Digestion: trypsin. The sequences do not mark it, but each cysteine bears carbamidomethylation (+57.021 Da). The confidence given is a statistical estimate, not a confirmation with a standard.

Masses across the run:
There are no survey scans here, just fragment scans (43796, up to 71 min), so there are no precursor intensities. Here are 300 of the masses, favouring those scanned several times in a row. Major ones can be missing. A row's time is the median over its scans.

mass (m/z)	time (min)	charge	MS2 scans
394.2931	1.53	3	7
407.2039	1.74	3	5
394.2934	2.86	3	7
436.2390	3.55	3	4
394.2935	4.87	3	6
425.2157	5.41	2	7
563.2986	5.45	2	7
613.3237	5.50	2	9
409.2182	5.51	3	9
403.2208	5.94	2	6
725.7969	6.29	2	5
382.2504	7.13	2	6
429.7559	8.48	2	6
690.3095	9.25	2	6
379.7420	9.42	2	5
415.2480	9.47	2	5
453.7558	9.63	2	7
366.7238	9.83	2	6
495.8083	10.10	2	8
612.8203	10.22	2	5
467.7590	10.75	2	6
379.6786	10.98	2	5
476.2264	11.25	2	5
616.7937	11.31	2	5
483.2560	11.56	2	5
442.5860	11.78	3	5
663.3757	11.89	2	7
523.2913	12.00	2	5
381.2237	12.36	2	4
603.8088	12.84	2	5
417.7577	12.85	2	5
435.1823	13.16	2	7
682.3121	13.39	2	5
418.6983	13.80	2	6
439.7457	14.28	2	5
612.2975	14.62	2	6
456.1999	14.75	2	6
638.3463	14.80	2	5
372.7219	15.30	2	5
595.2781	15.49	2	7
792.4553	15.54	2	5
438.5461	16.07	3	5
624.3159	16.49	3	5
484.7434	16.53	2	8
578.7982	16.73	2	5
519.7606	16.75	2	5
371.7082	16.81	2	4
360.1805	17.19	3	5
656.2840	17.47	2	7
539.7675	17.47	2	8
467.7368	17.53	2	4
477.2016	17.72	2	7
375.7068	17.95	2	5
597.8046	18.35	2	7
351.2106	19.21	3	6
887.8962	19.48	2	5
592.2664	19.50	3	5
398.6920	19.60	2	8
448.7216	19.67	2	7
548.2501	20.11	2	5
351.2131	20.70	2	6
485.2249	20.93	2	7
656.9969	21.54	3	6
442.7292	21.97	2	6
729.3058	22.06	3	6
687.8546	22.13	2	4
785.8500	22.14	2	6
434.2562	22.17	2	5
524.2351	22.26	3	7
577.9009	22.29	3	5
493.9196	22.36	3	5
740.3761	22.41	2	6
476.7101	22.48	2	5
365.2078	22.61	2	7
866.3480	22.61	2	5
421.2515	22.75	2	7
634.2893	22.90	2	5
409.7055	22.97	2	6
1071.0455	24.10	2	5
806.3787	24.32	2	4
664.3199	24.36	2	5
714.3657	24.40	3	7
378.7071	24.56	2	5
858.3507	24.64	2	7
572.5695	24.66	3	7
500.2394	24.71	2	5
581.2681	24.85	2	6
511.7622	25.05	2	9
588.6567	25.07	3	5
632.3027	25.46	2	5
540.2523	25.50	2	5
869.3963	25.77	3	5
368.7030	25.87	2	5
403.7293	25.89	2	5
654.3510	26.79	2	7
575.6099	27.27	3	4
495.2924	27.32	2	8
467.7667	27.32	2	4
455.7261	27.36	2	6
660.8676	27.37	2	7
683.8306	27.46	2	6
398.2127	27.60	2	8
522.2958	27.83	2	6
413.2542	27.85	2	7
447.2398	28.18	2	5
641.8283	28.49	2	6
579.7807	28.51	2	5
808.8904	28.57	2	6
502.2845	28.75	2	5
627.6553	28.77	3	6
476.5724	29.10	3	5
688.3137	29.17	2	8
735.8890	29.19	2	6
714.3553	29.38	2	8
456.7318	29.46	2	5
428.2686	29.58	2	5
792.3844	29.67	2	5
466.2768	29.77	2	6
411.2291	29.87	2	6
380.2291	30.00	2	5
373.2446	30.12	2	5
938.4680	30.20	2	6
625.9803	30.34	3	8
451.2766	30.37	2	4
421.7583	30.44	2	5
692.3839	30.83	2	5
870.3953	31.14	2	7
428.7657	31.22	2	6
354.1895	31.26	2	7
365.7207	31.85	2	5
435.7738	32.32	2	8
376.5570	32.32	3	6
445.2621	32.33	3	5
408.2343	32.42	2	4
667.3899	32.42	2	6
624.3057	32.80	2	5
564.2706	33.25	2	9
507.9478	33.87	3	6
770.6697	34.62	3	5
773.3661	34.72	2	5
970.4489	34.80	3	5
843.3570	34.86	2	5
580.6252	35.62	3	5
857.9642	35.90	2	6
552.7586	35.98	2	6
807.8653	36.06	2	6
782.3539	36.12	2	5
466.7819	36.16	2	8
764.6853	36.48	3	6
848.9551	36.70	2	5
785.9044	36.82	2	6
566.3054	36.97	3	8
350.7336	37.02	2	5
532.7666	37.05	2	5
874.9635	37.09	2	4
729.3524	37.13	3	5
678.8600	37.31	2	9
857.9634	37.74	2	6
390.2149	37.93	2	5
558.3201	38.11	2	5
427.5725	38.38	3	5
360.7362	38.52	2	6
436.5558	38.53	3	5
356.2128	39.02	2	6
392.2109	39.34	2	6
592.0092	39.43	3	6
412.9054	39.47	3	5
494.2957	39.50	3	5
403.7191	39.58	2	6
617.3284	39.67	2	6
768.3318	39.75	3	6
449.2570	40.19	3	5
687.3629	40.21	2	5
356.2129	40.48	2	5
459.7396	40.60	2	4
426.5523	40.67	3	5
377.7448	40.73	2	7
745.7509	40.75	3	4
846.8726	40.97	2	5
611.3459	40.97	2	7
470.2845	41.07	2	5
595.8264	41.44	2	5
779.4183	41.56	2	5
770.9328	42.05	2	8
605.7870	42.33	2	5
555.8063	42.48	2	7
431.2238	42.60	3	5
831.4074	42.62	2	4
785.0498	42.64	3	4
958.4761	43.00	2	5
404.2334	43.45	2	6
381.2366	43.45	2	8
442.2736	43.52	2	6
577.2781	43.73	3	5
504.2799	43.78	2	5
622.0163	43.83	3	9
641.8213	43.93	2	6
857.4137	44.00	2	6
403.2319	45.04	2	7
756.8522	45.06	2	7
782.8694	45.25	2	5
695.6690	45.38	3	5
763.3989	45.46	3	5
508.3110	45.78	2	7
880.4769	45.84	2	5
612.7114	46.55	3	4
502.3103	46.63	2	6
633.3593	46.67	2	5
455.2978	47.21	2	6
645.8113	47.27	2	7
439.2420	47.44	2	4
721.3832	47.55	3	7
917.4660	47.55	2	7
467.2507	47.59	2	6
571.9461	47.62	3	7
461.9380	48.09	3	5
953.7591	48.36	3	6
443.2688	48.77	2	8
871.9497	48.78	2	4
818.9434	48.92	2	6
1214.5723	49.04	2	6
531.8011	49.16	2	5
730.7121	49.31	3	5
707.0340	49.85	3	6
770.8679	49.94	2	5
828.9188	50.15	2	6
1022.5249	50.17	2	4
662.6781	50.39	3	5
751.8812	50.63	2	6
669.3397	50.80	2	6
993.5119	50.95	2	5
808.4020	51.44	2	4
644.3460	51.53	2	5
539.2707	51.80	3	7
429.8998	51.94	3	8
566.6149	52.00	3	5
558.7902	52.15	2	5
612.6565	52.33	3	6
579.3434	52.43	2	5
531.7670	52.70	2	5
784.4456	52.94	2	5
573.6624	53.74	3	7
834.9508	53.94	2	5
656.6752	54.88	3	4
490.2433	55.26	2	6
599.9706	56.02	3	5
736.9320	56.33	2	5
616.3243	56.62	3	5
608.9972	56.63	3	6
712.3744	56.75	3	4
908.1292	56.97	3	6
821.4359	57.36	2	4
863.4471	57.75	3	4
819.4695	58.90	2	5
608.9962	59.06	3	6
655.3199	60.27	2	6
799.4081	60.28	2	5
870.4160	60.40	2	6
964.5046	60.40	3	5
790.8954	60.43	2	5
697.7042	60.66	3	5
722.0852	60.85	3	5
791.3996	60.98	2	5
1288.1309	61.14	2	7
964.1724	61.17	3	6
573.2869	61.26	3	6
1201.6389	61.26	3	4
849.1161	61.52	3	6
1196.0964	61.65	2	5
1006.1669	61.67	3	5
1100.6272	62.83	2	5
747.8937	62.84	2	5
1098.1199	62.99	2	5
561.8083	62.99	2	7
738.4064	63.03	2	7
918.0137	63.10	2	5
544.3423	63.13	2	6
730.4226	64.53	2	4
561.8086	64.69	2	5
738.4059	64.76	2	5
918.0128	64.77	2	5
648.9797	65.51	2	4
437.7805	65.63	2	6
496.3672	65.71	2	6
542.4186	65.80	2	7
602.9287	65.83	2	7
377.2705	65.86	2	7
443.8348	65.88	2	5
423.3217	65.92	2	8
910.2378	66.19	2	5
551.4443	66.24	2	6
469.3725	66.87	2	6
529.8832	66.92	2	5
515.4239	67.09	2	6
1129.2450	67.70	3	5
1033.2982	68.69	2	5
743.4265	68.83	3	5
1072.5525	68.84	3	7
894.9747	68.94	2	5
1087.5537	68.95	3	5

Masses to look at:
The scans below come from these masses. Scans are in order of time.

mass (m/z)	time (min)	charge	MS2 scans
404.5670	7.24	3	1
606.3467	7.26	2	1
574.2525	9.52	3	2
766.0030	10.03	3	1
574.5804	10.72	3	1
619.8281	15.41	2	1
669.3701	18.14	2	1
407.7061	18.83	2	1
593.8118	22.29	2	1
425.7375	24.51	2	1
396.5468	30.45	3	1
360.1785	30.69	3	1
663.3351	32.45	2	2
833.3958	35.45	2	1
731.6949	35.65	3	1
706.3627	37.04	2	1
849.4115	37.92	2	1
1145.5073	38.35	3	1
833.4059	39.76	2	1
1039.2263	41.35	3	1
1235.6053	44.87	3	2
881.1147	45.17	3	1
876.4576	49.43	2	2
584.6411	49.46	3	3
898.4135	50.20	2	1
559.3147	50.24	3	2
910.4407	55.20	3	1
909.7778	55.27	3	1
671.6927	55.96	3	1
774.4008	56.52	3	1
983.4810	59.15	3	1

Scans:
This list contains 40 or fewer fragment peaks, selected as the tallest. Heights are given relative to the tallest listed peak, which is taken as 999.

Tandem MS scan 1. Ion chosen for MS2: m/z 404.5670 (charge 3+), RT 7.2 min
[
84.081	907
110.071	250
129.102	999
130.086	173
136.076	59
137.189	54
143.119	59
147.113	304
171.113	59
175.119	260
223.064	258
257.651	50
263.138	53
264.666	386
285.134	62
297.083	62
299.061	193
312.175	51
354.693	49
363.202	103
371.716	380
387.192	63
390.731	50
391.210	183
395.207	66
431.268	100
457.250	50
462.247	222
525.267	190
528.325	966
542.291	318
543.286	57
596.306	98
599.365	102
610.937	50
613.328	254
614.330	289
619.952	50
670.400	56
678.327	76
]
Peak labels: 84.08 (Imm-K-NH3), 175.12 (y1), 263.14 (b5-NH3++), 264.67 (y4++), 391.21 (b8++), 431.27 (y3), 457.25 (y8++), 525.27 (b5-NH3), 528.33 (y4), 542.29 (b5), 596.31 (b6-NH3), 599.37 (y5), 613.33 (b6), 670.40 (y6)
Best match: KAVDQAAPQKR
Confidence: 0.99
Runners-up: nothing close

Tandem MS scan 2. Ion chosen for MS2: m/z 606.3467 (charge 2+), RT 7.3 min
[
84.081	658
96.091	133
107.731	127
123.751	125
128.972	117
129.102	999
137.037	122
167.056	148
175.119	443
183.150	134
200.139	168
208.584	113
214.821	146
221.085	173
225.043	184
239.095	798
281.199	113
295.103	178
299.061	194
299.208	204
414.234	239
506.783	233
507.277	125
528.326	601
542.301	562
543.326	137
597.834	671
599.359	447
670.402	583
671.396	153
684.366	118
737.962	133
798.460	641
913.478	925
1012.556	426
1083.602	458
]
Same neutral mass as scan 1, at another charge and at about the same time. Recurring here: that scan's b5, y1, y4, y5 and y6.
Peak labels: 84.08 (Imm-K-NH3), 175.12 (y1), 200.14 (b2), 281.20 (b3-H2O), 299.21 (b3), 414.23 (b4), 506.78 (y9++), 528.33 (y4), 542.30 (b5), 597.83 (precursor-NH3++), 599.36 (y5), 670.40 (y6), 684.37 (b7), 798.46 (y7), 913.48 (y8), 1012.56 (y9), 1083.60 (y10)
Best match: KAVDQAAPQKR
Confidence: 0.99
Runners-up: nothing close

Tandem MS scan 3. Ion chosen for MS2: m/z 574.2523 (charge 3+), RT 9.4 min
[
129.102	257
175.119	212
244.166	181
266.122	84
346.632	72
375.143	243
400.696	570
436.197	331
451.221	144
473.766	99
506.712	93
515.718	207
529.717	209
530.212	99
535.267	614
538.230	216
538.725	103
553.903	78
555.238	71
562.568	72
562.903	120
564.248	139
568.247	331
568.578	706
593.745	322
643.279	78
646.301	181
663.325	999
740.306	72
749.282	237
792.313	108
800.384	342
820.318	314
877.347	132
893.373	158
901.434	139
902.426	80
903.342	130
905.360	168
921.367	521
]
Peak labels: 175.12 (y1), 266.12 (int. HQ), 346.63 (b5++), 375.14 (b6++), 400.70 (y6++), 436.20 (y3), 451.22 (y7++), 529.72 (b9++), 535.27 (y4), 568.25 (precursor-H2O+++), 568.58 (precursor-NH3+++), 593.75 (b10++), 643.28 (b11++), 646.30 (y5-NH3), 663.33 (y5), 749.28 (b6), 800.38 (y6), 820.32 (b7), 893.37 (a8), 901.43 (y7), 921.37 (b8)
Best match: RCTCNGATHQVTCR
Confidence: 0.99
Runners-up: nothing close

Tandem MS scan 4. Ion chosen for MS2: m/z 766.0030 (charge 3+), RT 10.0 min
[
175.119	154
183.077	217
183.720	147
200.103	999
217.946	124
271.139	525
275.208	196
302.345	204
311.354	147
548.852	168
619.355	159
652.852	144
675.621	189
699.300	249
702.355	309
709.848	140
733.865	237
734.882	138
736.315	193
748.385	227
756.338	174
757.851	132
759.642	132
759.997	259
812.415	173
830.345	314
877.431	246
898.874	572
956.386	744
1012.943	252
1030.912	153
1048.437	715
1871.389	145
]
Peak labels: 175.12 (y1), 183.08 (b2-NH3), 200.10 (b2), 271.14 (b3), 619.36 (y5), 675.62 (y16+++), 699.30 (y17+++), 748.39 (y6), 760.00 (precursor-NH3+++), 830.35 (y13++), 877.43 (y7), 898.87 (y14++), 956.39 (y15++), 1012.94 (y16++), 1048.44 (y17++)
Best match: AQALDHSCSCCKEEKTSQR picked at isotope +1
Confidence: 0.99
Runners-up: nothing close

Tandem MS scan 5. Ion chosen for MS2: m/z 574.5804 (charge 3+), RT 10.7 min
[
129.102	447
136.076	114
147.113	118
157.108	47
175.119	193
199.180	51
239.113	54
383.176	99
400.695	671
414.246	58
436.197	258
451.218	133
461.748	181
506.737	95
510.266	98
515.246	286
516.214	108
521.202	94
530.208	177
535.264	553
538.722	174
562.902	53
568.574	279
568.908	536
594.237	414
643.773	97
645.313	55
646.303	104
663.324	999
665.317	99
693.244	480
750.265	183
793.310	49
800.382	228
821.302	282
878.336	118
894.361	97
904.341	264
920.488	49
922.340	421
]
Relative to scan 3, this peptide measures about 0.98 Da heavier. Shared peaks include that scan's y1, y3, y4, y5, y6, y6++ and y7++. Shifted by that mass, divided by the ion's charge: that scan's b6 to 750.27, b7 to 821.30, b9++ to 530.21, b10++ to 594.24, b11++ to 643.77.
Peak labels: 157.11 (y1-H2O), 175.12 (y1), 239.11 (int. TH), 400.70 (y6++), 436.20 (y3), 451.22 (y7++), 506.74 (y9-NH3++), 515.25 (y9++), 521.20 (b9-H2O++), 530.21 (b9++), 535.26 (y4), 568.57 (precursor-H2O+++), 568.91 (precursor-NH3+++), 594.24 (b10++), 643.77 (b11++), 645.31 (y5-H2O), 646.30 (y5-NH3), 663.32 (y5), 693.24 (b5), 750.27 (b6), 793.31 (a7), 800.38 (y6), 821.30 (b7), 904.34 (b8-H2O)
Best match: RCTCN(+0.98)GATHQVTCR
Confidence: 0.98
Runners-up: nothing close

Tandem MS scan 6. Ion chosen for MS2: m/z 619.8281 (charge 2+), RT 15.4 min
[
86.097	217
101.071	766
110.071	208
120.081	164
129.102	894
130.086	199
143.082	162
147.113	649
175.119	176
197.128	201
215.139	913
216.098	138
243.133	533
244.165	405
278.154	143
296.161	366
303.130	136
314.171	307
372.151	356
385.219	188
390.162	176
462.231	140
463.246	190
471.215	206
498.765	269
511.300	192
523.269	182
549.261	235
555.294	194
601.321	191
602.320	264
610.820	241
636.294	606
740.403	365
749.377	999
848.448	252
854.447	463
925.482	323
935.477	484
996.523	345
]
Peak labels: 86.10 (Imm-L/I), 110.07 (Imm-H), 129.10 (y1-H2O), 130.09 (y1-NH3), 143.08 (int. AA), 147.11 (y1), 215.14 (a2), 243.13 (b2), 296.16 (b3-H2O), 314.17 (b3), 463.25 (y9++), 498.77 (y10++), 511.30 (y4), 610.82 (precursor-H2O++), 740.40 (y7), 854.45 (y8), 925.48 (y9), 996.52 (y10)
Best match: ELAANGTAHNIK
Confidence: 0.99
Runners-up: nothing close

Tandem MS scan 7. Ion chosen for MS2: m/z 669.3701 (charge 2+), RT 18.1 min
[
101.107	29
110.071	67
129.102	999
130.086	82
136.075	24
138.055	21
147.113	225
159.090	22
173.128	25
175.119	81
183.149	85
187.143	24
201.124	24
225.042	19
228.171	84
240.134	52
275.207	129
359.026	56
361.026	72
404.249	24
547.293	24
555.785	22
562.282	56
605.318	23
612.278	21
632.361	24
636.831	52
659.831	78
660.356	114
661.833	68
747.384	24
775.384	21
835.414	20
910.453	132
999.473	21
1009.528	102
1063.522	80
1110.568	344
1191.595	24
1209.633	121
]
Peak labels: 101.11 (a1), 129.10 (y1-H2O), 130.09 (y1-NH3), 136.08 (Imm-Y), 147.11 (y1), 173.13 (int. VT-CO), 201.12 (int. VT), 228.17 (b2), 275.21 (y2), 404.25 (y3), 555.79 (y9++), 605.32 (y10++), 632.36 (y5), 660.36 (precursor-H2O++), 747.38 (y6), 835.41 (b7), 910.45 (y7), 1009.53 (y8), 1063.52 (b9), 1110.57 (y9), 1209.63 (y10)
Best match: KVTVYDEVEKK
Confidence: 0.99
Runners-up: nothing close

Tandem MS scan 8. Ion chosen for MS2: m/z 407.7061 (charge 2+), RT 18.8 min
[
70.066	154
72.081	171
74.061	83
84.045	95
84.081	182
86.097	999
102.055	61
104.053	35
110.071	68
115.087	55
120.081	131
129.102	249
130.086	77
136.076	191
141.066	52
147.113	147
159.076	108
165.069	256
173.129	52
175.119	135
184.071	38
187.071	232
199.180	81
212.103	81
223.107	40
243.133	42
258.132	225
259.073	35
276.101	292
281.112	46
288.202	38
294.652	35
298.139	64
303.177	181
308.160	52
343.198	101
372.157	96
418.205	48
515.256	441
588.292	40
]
Peak labels: 70.07 (Imm-P), 84.05 (Imm-Q-NH3), 86.10 (Imm-L/I), 159.08 (a2), 175.12 (y1), 187.07 (b2), 258.13 (y4++), 303.18 (y2), 418.21 (y3), 515.26 (y4)
Best match: ADLPDQR
Confidence: 0.80
Runners-up: nothing close

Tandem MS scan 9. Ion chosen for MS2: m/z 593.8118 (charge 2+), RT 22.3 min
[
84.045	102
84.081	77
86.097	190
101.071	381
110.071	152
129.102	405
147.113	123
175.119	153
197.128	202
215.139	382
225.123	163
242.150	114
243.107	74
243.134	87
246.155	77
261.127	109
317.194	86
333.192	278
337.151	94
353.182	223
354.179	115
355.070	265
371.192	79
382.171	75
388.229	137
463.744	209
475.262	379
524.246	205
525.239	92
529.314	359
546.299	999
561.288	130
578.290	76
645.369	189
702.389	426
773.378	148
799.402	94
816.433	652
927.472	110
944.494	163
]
Peak labels: 84.05 (Imm-E-H2O), 86.10 (Imm-L/I), 101.07 (Imm-Q), 175.12 (y1), 215.14 (a2), 225.12 (b2-H2O), 242.15 (int. LQ), 243.11 (int. QN), 243.13 (b2), 246.16 (y2), 317.19 (y3), 353.18 (b3-H2O), 371.19 (b3), 388.23 (y4), 463.74 (y10-H2O++), 475.26 (y5), 524.25 (b5-H2O), 546.30 (y6), 645.37 (y7), 702.39 (y8), 799.40 (b8), 816.43 (y9), 927.47 (y10-NH3), 944.49 (y10)
Best match: ELQNGVASAAAR
Confidence: 0.99
Runners-up: nothing close

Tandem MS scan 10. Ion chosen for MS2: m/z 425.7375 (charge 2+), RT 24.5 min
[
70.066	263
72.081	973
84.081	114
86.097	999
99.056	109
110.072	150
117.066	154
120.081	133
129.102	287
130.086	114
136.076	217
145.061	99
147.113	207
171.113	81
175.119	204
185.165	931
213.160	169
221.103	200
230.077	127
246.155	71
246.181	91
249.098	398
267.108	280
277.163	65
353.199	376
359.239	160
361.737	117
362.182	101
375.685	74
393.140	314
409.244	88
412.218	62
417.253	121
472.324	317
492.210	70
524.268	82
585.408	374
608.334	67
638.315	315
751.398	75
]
Peak labels: 72.08 (Imm-V), 84.08 (Imm-K-NH3), 86.10 (Imm-L/I), 129.10 (y1-H2O), 130.09 (y1-NH3), 136.08 (Imm-Y), 147.11 (y1), 185.17 (a2), 213.16 (b2), 230.08 (int. ND), 246.18 (y2), 393.14 (int. NDY), 409.24 (y3), 492.21 (int. NDYV), 524.27 (y4), 638.32 (y5), 751.40 (y6)
Best match: VINDYVK
Confidence: 0.99
Runners-up: nothing close

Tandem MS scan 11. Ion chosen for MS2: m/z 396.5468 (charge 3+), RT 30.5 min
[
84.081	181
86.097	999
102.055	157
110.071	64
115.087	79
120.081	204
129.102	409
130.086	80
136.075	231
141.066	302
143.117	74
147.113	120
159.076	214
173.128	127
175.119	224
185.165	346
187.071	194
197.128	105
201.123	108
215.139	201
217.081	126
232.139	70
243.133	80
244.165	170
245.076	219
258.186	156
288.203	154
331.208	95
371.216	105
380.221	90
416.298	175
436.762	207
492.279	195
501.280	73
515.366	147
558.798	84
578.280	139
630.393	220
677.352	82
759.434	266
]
Peak labels: 86.10 (Imm-L/I), 102.06 (Imm-E), 175.12 (y1), 371.22 (y7-H2O++), 380.22 (y7++), 436.76 (y8++), 558.80 (y10++), 759.43 (y7)
Best match: AEDISLPSLSR
Confidence: 0.35
Runners-up: EDIKPFVDPK [0.05]
Different peptides fit this precursor.

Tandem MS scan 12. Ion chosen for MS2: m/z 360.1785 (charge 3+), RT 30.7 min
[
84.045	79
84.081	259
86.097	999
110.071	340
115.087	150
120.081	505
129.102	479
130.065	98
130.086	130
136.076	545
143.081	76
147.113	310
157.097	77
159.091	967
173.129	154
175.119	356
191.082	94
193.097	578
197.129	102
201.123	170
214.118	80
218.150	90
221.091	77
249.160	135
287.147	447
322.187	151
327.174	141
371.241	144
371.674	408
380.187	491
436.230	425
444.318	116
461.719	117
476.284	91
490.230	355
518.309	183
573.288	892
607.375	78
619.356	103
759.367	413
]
Peak labels: 110.07 (Imm-H), 120.08 (Imm-F), 129.10 (a2), 136.08 (Imm-Y), 157.10 (b2), 159.09 (Imm-W), 175.12 (y1), 193.10 (int. GY-CO), 221.09 (int. GY), 287.15 (y4++), 322.19 (y2), 371.67 (y5-NH3++), 380.19 (y5++), 436.23 (y3), 461.72 (y6++), 490.23 (y7++), 573.29 (y4), 759.37 (y5)
Best match: VGYWHNFR
Confidence: 0.99
Runners-up: nothing close

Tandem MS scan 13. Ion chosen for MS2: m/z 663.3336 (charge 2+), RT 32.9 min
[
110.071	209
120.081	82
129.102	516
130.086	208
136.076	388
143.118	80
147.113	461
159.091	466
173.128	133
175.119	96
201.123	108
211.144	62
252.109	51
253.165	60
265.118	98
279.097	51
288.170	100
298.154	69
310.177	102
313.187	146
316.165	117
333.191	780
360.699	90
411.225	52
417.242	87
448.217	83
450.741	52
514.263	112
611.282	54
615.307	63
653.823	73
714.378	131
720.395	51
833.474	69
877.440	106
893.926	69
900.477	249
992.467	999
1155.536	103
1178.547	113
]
Peak labels: 129.10 (y1-H2O), 130.09 (y1-NH3), 136.08 (Imm-Y), 147.11 (y1), 159.09 (Imm-W), 173.13 (int. TV-CO), 201.12 (int. TV), 253.17 (b2-NH3), 279.10 (int. YD), 316.17 (y2-NH3), 333.19 (y2), 448.22 (y3), 514.26 (b4), 611.28 (y4), 615.31 (b5), 653.82 (precursor-H2O++), 714.38 (b6), 877.44 (b7), 992.47 (b8), 1178.55 (b9)
Best match: LREDTVYDWK picked at isotope +1
Confidence: 0.99
Runners-up: nothing close

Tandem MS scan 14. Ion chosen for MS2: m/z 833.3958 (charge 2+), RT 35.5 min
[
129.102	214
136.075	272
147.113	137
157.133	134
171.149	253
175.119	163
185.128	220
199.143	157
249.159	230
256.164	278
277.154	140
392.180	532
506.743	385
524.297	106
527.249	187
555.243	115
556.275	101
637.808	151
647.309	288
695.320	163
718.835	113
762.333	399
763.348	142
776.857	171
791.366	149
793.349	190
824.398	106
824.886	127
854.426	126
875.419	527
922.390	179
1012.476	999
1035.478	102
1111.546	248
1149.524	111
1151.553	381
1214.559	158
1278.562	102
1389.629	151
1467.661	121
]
Peak labels: 129.10 (y1-H2O), 136.08 (Imm-Y), 147.11 (y1), 171.15 (a2), 199.14 (b2), 824.40 (precursor-H2O++), 824.89 (precursor-NH3++), 854.43 (y7), 1151.55 (y10), 1467.66 (y13)
Best match: VVSDNPEATYDTLNK
Confidence: 0.90
Runners-up: nothing close

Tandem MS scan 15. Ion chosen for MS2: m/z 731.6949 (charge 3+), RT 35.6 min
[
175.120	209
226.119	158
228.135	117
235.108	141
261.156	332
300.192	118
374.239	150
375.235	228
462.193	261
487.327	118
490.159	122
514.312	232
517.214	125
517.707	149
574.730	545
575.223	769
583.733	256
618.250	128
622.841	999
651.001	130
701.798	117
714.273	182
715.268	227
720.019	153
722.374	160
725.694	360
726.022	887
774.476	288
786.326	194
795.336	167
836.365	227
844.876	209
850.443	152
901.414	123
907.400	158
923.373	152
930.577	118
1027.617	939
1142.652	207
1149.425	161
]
Peak labels: 228.14 (int. LN), 235.11 (int. FS), 261.16 (y2), 300.19 (int. SVL), 374.24 (y3), 462.19 (b8++), 487.33 (y4), 514.31 (y10++), 517.21 (b9-H2O++), 517.71 (b9-NH3++), 574.73 (b10-H2O++), 575.22 (b10-NH3++), 583.73 (b10++), 701.80 (b13-NH3++), 725.69 (precursor-H2O+++), 726.02 (precursor-NH3+++), 774.48 (y7), 786.33 (b7), 795.34 (b15-H2O++), 844.88 (b16-H2O++), 901.41 (b17-H2O++), 923.37 (b8), 930.58 (y9), 1027.62 (y10), 1142.65 (y11), 1149.43 (b10-NH3)
Best match: QDHNGFSHQDPGVTSVLLNK
Confidence: 0.90
Runners-up: nothing close

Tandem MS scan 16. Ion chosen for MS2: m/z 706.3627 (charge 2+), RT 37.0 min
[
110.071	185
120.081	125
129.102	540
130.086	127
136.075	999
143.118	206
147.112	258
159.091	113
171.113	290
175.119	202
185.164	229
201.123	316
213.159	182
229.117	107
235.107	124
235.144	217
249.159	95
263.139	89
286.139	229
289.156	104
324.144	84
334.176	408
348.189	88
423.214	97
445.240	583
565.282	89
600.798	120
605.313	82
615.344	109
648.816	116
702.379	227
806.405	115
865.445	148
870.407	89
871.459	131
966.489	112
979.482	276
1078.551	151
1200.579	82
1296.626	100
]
Peak labels: 129.10 (y1-H2O), 130.09 (y1-NH3), 136.08 (Imm-Y), 143.12 (a2), 147.11 (y1), 171.11 (b2), 235.11 (int. AY), 235.14 (int. YV-CO), 263.14 (int. YV), 334.18 (b3), 348.19 (y3), 445.24 (y4), 615.34 (y6), 702.38 (y7), 865.45 (y8), 979.48 (y9), 1078.55 (y10)
Best match: VAYVNYSGLPSNK
Confidence: 0.99
Runners-up: nothing close

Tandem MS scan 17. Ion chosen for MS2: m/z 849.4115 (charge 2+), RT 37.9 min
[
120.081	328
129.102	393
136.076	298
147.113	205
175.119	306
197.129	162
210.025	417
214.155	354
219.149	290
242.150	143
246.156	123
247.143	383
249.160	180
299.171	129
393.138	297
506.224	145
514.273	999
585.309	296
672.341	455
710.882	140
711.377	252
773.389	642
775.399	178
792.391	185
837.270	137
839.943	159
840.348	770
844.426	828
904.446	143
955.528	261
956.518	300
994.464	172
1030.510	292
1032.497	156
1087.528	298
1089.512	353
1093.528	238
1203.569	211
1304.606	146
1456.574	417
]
Peak labels: 120.08 (Imm-F), 129.10 (y1-H2O), 147.11 (y1), 219.15 (a2), 247.14 (b2), 775.40 (y7), 904.45 (y8), 1032.50 (y10), 1089.51 (y11), 1203.57 (y12), 1304.61 (y13)
Best match: VFFTNGGAESNENAIK
Confidence: 0.99
Runners-up: nothing close

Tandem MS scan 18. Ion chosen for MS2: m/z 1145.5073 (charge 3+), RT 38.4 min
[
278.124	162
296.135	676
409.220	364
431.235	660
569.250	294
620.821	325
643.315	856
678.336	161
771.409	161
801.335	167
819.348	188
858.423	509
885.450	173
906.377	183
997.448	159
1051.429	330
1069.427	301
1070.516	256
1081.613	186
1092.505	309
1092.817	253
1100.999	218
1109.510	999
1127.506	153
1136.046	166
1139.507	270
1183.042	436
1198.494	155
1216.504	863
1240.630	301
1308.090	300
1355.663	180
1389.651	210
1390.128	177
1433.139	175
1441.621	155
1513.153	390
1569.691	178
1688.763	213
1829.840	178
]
Peak labels: 278.12 (b3-H2O), 296.14 (b3), 409.22 (b4), 431.24 (y4), 569.25 (b5), 620.82 (y12++), 643.32 (y6), 678.34 (y13++), 771.41 (y7), 801.34 (b7-H2O), 819.35 (b7), 885.45 (y8), 906.38 (b8), 1051.43 (b9-H2O), 1069.43 (b9), 1101.00 (y21-NH3++), 1109.51 (y21++), 1139.51 (precursor-NH3+++), 1183.04 (y22++), 1198.49 (b10-H2O), 1216.50 (b10), 1240.63 (y12), 1308.09 (y24++), 1355.66 (y13), 1433.14 (y26++), 1441.62 (b12), 1513.15 (y27++), 1569.69 (y28++), 1829.84 (y18)
Best match: ASHLCSYSYFPQYNGTSDDGINANKPDGQAR picked at isotope +1
Confidence: 0.99
Runners-up: nothing close

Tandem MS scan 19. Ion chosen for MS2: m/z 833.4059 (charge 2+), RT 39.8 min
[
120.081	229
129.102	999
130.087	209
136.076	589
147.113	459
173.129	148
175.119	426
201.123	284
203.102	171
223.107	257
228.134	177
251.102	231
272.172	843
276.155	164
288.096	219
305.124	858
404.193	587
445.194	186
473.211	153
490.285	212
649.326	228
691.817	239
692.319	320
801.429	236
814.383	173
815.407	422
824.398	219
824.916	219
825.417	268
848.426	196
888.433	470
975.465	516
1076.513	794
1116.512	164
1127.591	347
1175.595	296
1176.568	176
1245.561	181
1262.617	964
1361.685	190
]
Peak labels: 129.10 (y1-H2O), 130.09 (y1-NH3), 136.08 (Imm-Y), 147.11 (y1), 404.19 (y7-NH3++), 691.82 (y11++), 692.32 (y11++ iso1), 824.40 (precursor-H2O++), 1116.51 (y9), 1245.56 (y10)
Best match: LGLHEEYTEYLGNK
Confidence: 0.90
Runners-up: nothing close

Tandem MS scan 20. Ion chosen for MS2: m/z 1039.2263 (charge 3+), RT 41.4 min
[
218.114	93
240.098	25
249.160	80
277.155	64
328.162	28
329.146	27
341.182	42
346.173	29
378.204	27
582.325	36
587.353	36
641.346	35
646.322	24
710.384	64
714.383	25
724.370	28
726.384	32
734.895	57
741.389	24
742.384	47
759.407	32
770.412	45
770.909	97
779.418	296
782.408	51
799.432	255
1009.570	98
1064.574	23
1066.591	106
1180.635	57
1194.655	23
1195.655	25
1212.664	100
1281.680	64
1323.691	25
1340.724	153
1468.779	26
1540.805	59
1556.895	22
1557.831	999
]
Peak labels: none made
Best match: unknown

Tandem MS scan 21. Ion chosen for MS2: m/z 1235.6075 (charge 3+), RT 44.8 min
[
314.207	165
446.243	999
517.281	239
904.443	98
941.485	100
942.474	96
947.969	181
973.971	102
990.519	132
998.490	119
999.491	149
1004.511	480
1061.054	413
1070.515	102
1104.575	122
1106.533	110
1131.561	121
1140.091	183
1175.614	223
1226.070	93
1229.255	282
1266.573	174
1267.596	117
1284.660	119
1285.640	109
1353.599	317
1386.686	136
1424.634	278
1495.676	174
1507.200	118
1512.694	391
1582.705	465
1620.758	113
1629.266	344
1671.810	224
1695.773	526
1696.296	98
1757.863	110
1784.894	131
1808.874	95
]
Peak labels: 314.21 (b3), 446.24 (y4), 517.28 (y5), 904.44 (y8), 941.49 (b8), 947.97 (b16++), 1004.51 (b17++), 1061.05 (b18++), 1070.52 (b9), 1104.58 (b19++), 1106.53 (y10), 1140.09 (b20++), 1175.61 (b21++), 1229.26 (precursor-NH3+++), 1266.57 (y11), 1284.66 (b11), 1353.60 (y12), 1424.63 (y13), 1495.68 (y14), 1507.20 (y27++), 1582.71 (y15), 1620.76 (b29-NH3++), 1629.27 (b29++), 1695.77 (y16), 1757.86 (b15), 1808.87 (y17)
Best match: TIVYNVNHETLTKEDHIISAASCTTNCLAPMAK picked at isotope +2
Confidence: 0.99
Runners-up: nothing close

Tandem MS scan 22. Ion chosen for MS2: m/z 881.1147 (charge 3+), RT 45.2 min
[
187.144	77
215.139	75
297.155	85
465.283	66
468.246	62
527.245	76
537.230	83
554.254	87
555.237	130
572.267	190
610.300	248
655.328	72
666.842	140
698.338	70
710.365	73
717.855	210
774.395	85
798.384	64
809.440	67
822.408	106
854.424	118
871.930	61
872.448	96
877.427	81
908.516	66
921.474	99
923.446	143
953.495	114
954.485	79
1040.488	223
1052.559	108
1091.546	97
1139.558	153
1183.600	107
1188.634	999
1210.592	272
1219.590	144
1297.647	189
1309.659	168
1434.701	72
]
Peak labels: 297.16 (int. PAQ), 610.30 (b12++), 655.33 (y11++), 666.84 (b13++), 822.41 (b8), 877.43 (y7), 923.45 (b9), 1040.49 (y8), 1091.55 (b11), 1139.56 (y9), 1183.60 (b22++), 1210.59 (y10), 1219.59 (b12), 1309.66 (y11)
Best match: YGLGSKDTTPAQIVAVYENTEKEK
Confidence: 0.90
Runners-up: nothing close

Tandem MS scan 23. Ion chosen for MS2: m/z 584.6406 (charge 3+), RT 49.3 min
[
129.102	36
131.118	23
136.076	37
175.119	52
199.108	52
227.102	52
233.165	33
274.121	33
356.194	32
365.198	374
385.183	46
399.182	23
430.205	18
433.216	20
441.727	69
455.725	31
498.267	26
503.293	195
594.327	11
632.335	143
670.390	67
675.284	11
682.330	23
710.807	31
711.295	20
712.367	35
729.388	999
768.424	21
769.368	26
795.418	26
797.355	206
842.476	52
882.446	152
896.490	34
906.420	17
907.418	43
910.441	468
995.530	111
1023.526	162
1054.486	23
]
Peak labels: 136.08 (Imm-Y), 175.12 (y1), 199.11 (int. PE-CO), 227.10 (int. PE), 356.19 (y6-H2O++), 365.20 (y6++), 399.18 (b7++), 430.21 (b4), 455.73 (b8++), 503.29 (y4), 632.34 (y5), 712.37 (y6-NH3), 729.39 (y6), 768.42 (y13++), 797.36 (b7), 842.48 (y7), 882.45 (a8), 910.44 (b8), 995.53 (a9), 1023.53 (b9)
Best match: DTGRYGFLLPESQIR
Confidence: 0.99
Runners-up: nothing close

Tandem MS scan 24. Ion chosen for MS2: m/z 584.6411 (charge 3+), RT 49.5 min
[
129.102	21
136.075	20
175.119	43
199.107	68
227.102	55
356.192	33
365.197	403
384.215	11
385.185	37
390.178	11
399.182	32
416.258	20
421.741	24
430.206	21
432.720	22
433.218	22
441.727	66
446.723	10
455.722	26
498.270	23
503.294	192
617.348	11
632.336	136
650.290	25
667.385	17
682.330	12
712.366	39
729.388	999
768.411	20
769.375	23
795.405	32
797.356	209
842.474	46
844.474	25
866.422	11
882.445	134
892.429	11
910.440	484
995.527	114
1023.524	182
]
Same precursor as scan 23 and at about the same time. The peaks in common include that scan's b8++, b9, y1, y4, y5, y6, y6++ and y7.
Peak labels: 136.08 (Imm-Y), 175.12 (y1), 199.11 (int. PE-CO), 227.10 (int. PE), 356.19 (y6-H2O++), 365.20 (y6++), 390.18 (b7-H2O++), 399.18 (b7++), 416.26 (y3), 421.74 (y7++), 430.21 (b4), 446.72 (b8-H2O++), 455.72 (b8++), 503.29 (y4), 632.34 (y5), 650.29 (b6), 712.37 (y6-NH3), 729.39 (y6), 797.36 (b7), 842.47 (y7), 882.45 (a8), 892.43 (b8-H2O), 910.44 (b8), 995.53 (a9), 1023.52 (b9)
Best match: DTGRYGFLLPESQIR
Confidence: 0.99
Runners-up: nothing close

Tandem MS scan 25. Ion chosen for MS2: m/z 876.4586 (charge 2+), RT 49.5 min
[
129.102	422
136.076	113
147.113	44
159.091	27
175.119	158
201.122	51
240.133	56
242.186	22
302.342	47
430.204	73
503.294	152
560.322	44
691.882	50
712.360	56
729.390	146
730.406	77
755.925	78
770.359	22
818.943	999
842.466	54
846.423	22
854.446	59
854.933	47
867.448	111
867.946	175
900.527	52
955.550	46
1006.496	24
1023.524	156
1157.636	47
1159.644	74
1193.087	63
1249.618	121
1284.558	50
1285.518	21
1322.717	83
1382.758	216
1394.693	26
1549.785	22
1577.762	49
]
Same neutral mass as scan 24, in a different charge state and at about the same time. The peaks in common include that scan's b4, b9, y1, y4, y6 and y7.
Peak labels: 136.08 (Imm-Y), 175.12 (y1), 430.20 (b4), 503.29 (y4), 712.36 (y6-NH3), 729.39 (y6), 818.94 (y14++), 842.47 (y7), 867.45 (precursor-H2O++), 867.95 (precursor-NH3++), 955.55 (y8), 1006.50 (b9-NH3), 1023.52 (b9), 1159.64 (y10), 1249.62 (b11), 1322.72 (y11)
Best match: DTGRYGFLLPESQIR
Confidence: 0.99
Runners-up: nothing close

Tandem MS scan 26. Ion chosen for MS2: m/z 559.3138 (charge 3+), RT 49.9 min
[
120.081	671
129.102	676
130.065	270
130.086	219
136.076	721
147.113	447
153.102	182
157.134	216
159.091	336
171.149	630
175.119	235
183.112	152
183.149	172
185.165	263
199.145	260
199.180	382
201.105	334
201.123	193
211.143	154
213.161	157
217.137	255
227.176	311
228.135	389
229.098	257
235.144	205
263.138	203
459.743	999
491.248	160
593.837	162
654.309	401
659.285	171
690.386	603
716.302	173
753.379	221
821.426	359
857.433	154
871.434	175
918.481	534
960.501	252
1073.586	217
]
Peak labels: 129.10 (y1-H2O), 130.09 (y1-NH3), 136.08 (Imm-Y), 147.11 (y1), 228.14 (b2), 593.84 (y10++), 960.50 (y8), 1073.59 (y9)
Best match: INYVIIDDVIKDQK
Confidence: 0.90
Runners-up: nothing close

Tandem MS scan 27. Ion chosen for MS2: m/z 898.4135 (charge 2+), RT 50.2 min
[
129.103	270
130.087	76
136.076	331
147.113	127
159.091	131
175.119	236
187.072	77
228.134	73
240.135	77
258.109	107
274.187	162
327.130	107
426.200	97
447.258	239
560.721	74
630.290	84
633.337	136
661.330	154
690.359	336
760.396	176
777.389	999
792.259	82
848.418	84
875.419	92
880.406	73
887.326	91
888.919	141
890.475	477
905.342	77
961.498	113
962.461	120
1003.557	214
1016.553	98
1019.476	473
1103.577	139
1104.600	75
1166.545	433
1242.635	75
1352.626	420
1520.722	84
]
Peak labels: 159.09 (Imm-W), 175.12 (y1), 258.11 (b3), 327.13 (b4-H2O), 426.20 (b5-H2O), 630.29 (b6), 661.33 (y6), 760.40 (y7), 875.42 (y8), 962.46 (y9), 1019.48 (y10), 1166.55 (y11), 1352.63 (y12), 1520.72 (y14-H2O)
Best match: AGESVWFGSDVGQVSDR
Confidence: 0.99
Runners-up: nothing close

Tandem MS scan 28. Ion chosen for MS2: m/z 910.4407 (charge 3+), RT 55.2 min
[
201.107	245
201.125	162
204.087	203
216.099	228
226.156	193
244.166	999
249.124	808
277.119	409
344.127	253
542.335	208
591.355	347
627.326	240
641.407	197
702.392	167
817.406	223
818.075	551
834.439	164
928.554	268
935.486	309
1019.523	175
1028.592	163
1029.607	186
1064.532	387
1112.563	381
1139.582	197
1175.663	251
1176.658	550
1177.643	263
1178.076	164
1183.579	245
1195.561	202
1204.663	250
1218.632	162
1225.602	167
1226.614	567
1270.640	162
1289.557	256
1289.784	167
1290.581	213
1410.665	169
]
Peak labels: 226.16 (y2-H2O), 244.17 (y2), 249.12 (a2), 277.12 (b2), 344.13 (int. PMD), 542.34 (y6), 641.41 (y7), 818.08 (y23+++), 928.55 (y10), 1019.52 (y19++), 1112.56 (y21++), 1178.08 (y22++), 1204.66 (y12), 1226.61 (y23++)
Best match: FEPMDANGEELYKFESTVVGGAIPK picked at isotope +1
Confidence: 0.90
Runners-up: nothing close

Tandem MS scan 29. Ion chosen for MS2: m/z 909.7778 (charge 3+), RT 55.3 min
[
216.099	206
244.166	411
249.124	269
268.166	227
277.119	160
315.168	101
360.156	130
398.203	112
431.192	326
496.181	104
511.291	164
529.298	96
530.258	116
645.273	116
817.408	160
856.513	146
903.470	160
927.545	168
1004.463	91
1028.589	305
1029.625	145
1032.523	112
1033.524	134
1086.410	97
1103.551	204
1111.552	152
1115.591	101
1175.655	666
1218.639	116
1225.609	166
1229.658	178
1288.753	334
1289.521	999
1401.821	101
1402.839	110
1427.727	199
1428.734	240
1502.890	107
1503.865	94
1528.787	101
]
Peak labels: 244.17 (y2), 249.12 (a2), 277.12 (b2), 817.41 (y23+++), 1111.55 (y21++), 1218.64 (y12), 1225.61 (y23++)
Best match: FEPMDANGEELFKFDSEVVGGAIPK picked at isotope +1
Confidence: 0.60
Runners-up: nothing close

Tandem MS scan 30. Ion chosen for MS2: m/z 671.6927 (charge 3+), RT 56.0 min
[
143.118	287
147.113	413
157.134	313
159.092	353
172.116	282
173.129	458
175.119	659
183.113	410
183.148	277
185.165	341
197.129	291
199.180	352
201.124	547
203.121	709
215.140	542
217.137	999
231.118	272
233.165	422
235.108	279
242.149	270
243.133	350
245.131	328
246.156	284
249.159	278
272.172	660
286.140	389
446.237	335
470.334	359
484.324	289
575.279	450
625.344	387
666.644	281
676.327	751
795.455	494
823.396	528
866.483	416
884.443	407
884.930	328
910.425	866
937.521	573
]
Peak labels: 147.11 (y1), 203.12 (a2), 231.12 (b2), 625.34 (y6), 795.46 (y8), 866.48 (y9), 937.52 (y10)
Best match: MVADLGIDFLAAGIGNIHGK picked at isotope +1
Confidence: 0.90
Runners-up: nothing close

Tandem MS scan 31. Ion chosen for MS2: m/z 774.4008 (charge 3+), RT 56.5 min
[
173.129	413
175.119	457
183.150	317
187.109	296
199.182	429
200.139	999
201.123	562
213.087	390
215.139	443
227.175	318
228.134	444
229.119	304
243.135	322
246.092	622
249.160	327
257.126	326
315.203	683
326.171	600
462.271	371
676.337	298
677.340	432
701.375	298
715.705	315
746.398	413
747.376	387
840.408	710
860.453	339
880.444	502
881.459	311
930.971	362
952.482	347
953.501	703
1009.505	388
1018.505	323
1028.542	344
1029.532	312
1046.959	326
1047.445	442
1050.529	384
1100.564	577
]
Peak labels: none made
Best match: no peptide assigned

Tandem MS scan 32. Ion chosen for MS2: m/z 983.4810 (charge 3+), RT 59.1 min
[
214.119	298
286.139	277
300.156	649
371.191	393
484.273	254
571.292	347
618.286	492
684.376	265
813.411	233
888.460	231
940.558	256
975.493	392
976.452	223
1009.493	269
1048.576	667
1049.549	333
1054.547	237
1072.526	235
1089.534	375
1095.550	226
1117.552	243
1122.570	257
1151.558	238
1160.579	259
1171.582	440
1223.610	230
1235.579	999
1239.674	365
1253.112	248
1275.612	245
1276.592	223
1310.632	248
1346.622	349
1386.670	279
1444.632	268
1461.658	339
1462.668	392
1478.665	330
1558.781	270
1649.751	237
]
Peak labels: 286.14 (int. AVD), 684.38 (y6-H2O), 888.46 (y8), 975.49 (y9), 976.45 (precursor-H2O+++), 1072.53 (y10-NH3), 1089.53 (y10), 1151.56 (b10), 1160.58 (y11), 1275.61 (y12), 1276.59 (y24-H2O++), 1346.62 (y13), 1444.63 (y14-NH3), 1461.66 (y14), 1462.67 (y14 iso1)
Best match: FVEFTEEVLGYAVDADANSADELLEAK picked at isotope +3
Confidence: 0.90
Runners-up: nothing close

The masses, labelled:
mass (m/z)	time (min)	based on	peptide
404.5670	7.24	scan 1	KAVDQAAPQKR
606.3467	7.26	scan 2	KAVDQAAPQKR
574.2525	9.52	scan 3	RCTCNGATHQVTCR
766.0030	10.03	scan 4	AQALDHSCSCCKEEKTSQR picked at isotope +1
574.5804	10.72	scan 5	RCTCN(+0.98)GATHQVTCR
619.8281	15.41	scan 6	ELAANGTAHNIK
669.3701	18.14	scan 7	KVTVYDEVEKK
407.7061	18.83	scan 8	ADLPDQR (uncertain)
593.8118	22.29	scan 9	ELQNGVASAAAR
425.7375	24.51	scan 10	VINDYVK
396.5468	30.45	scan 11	AEDISLPSLSR (only a guess)
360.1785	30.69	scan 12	VGYWHNFR
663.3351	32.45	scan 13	LREDTVYDWK picked at isotope +1
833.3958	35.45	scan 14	VVSDNPEATYDTLNK
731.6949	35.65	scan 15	QDHNGFSHQDPGVTSVLLNK
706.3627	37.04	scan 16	VAYVNYSGLPSNK
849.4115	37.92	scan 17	VFFTNGGAESNENAIK
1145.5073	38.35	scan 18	ASHLCSYSYFPQYNGTSDDGINANKPDGQAR picked at isotope +1
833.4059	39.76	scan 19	LGLHEEYTEYLGNK
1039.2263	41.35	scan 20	unlabelled
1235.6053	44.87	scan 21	TIVYNVNHETLTKEDHIISAASCTTNCLAPMAK picked at isotope +2
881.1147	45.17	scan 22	YGLGSKDTTPAQIVAVYENTEKEK
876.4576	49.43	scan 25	DTGRYGFLLPESQIR
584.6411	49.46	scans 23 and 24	DTGRYGFLLPESQIR
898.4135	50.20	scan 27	AGESVWFGSDVGQVSDR
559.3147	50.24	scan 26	INYVIIDDVIKDQK
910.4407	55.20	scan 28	FEPMDANGEELYKFESTVVGGAIPK picked at isotope +1
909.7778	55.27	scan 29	FEPMDANGEELFKFDSEVVGGAIPK picked at isotope +1 (uncertain)
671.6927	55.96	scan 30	MVADLGIDFLAAGIGNIHGK picked at isotope +1
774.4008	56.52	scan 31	unlabelled
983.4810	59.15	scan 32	FVEFTEEVLGYAVDADANSADELLEAK picked at isotope +3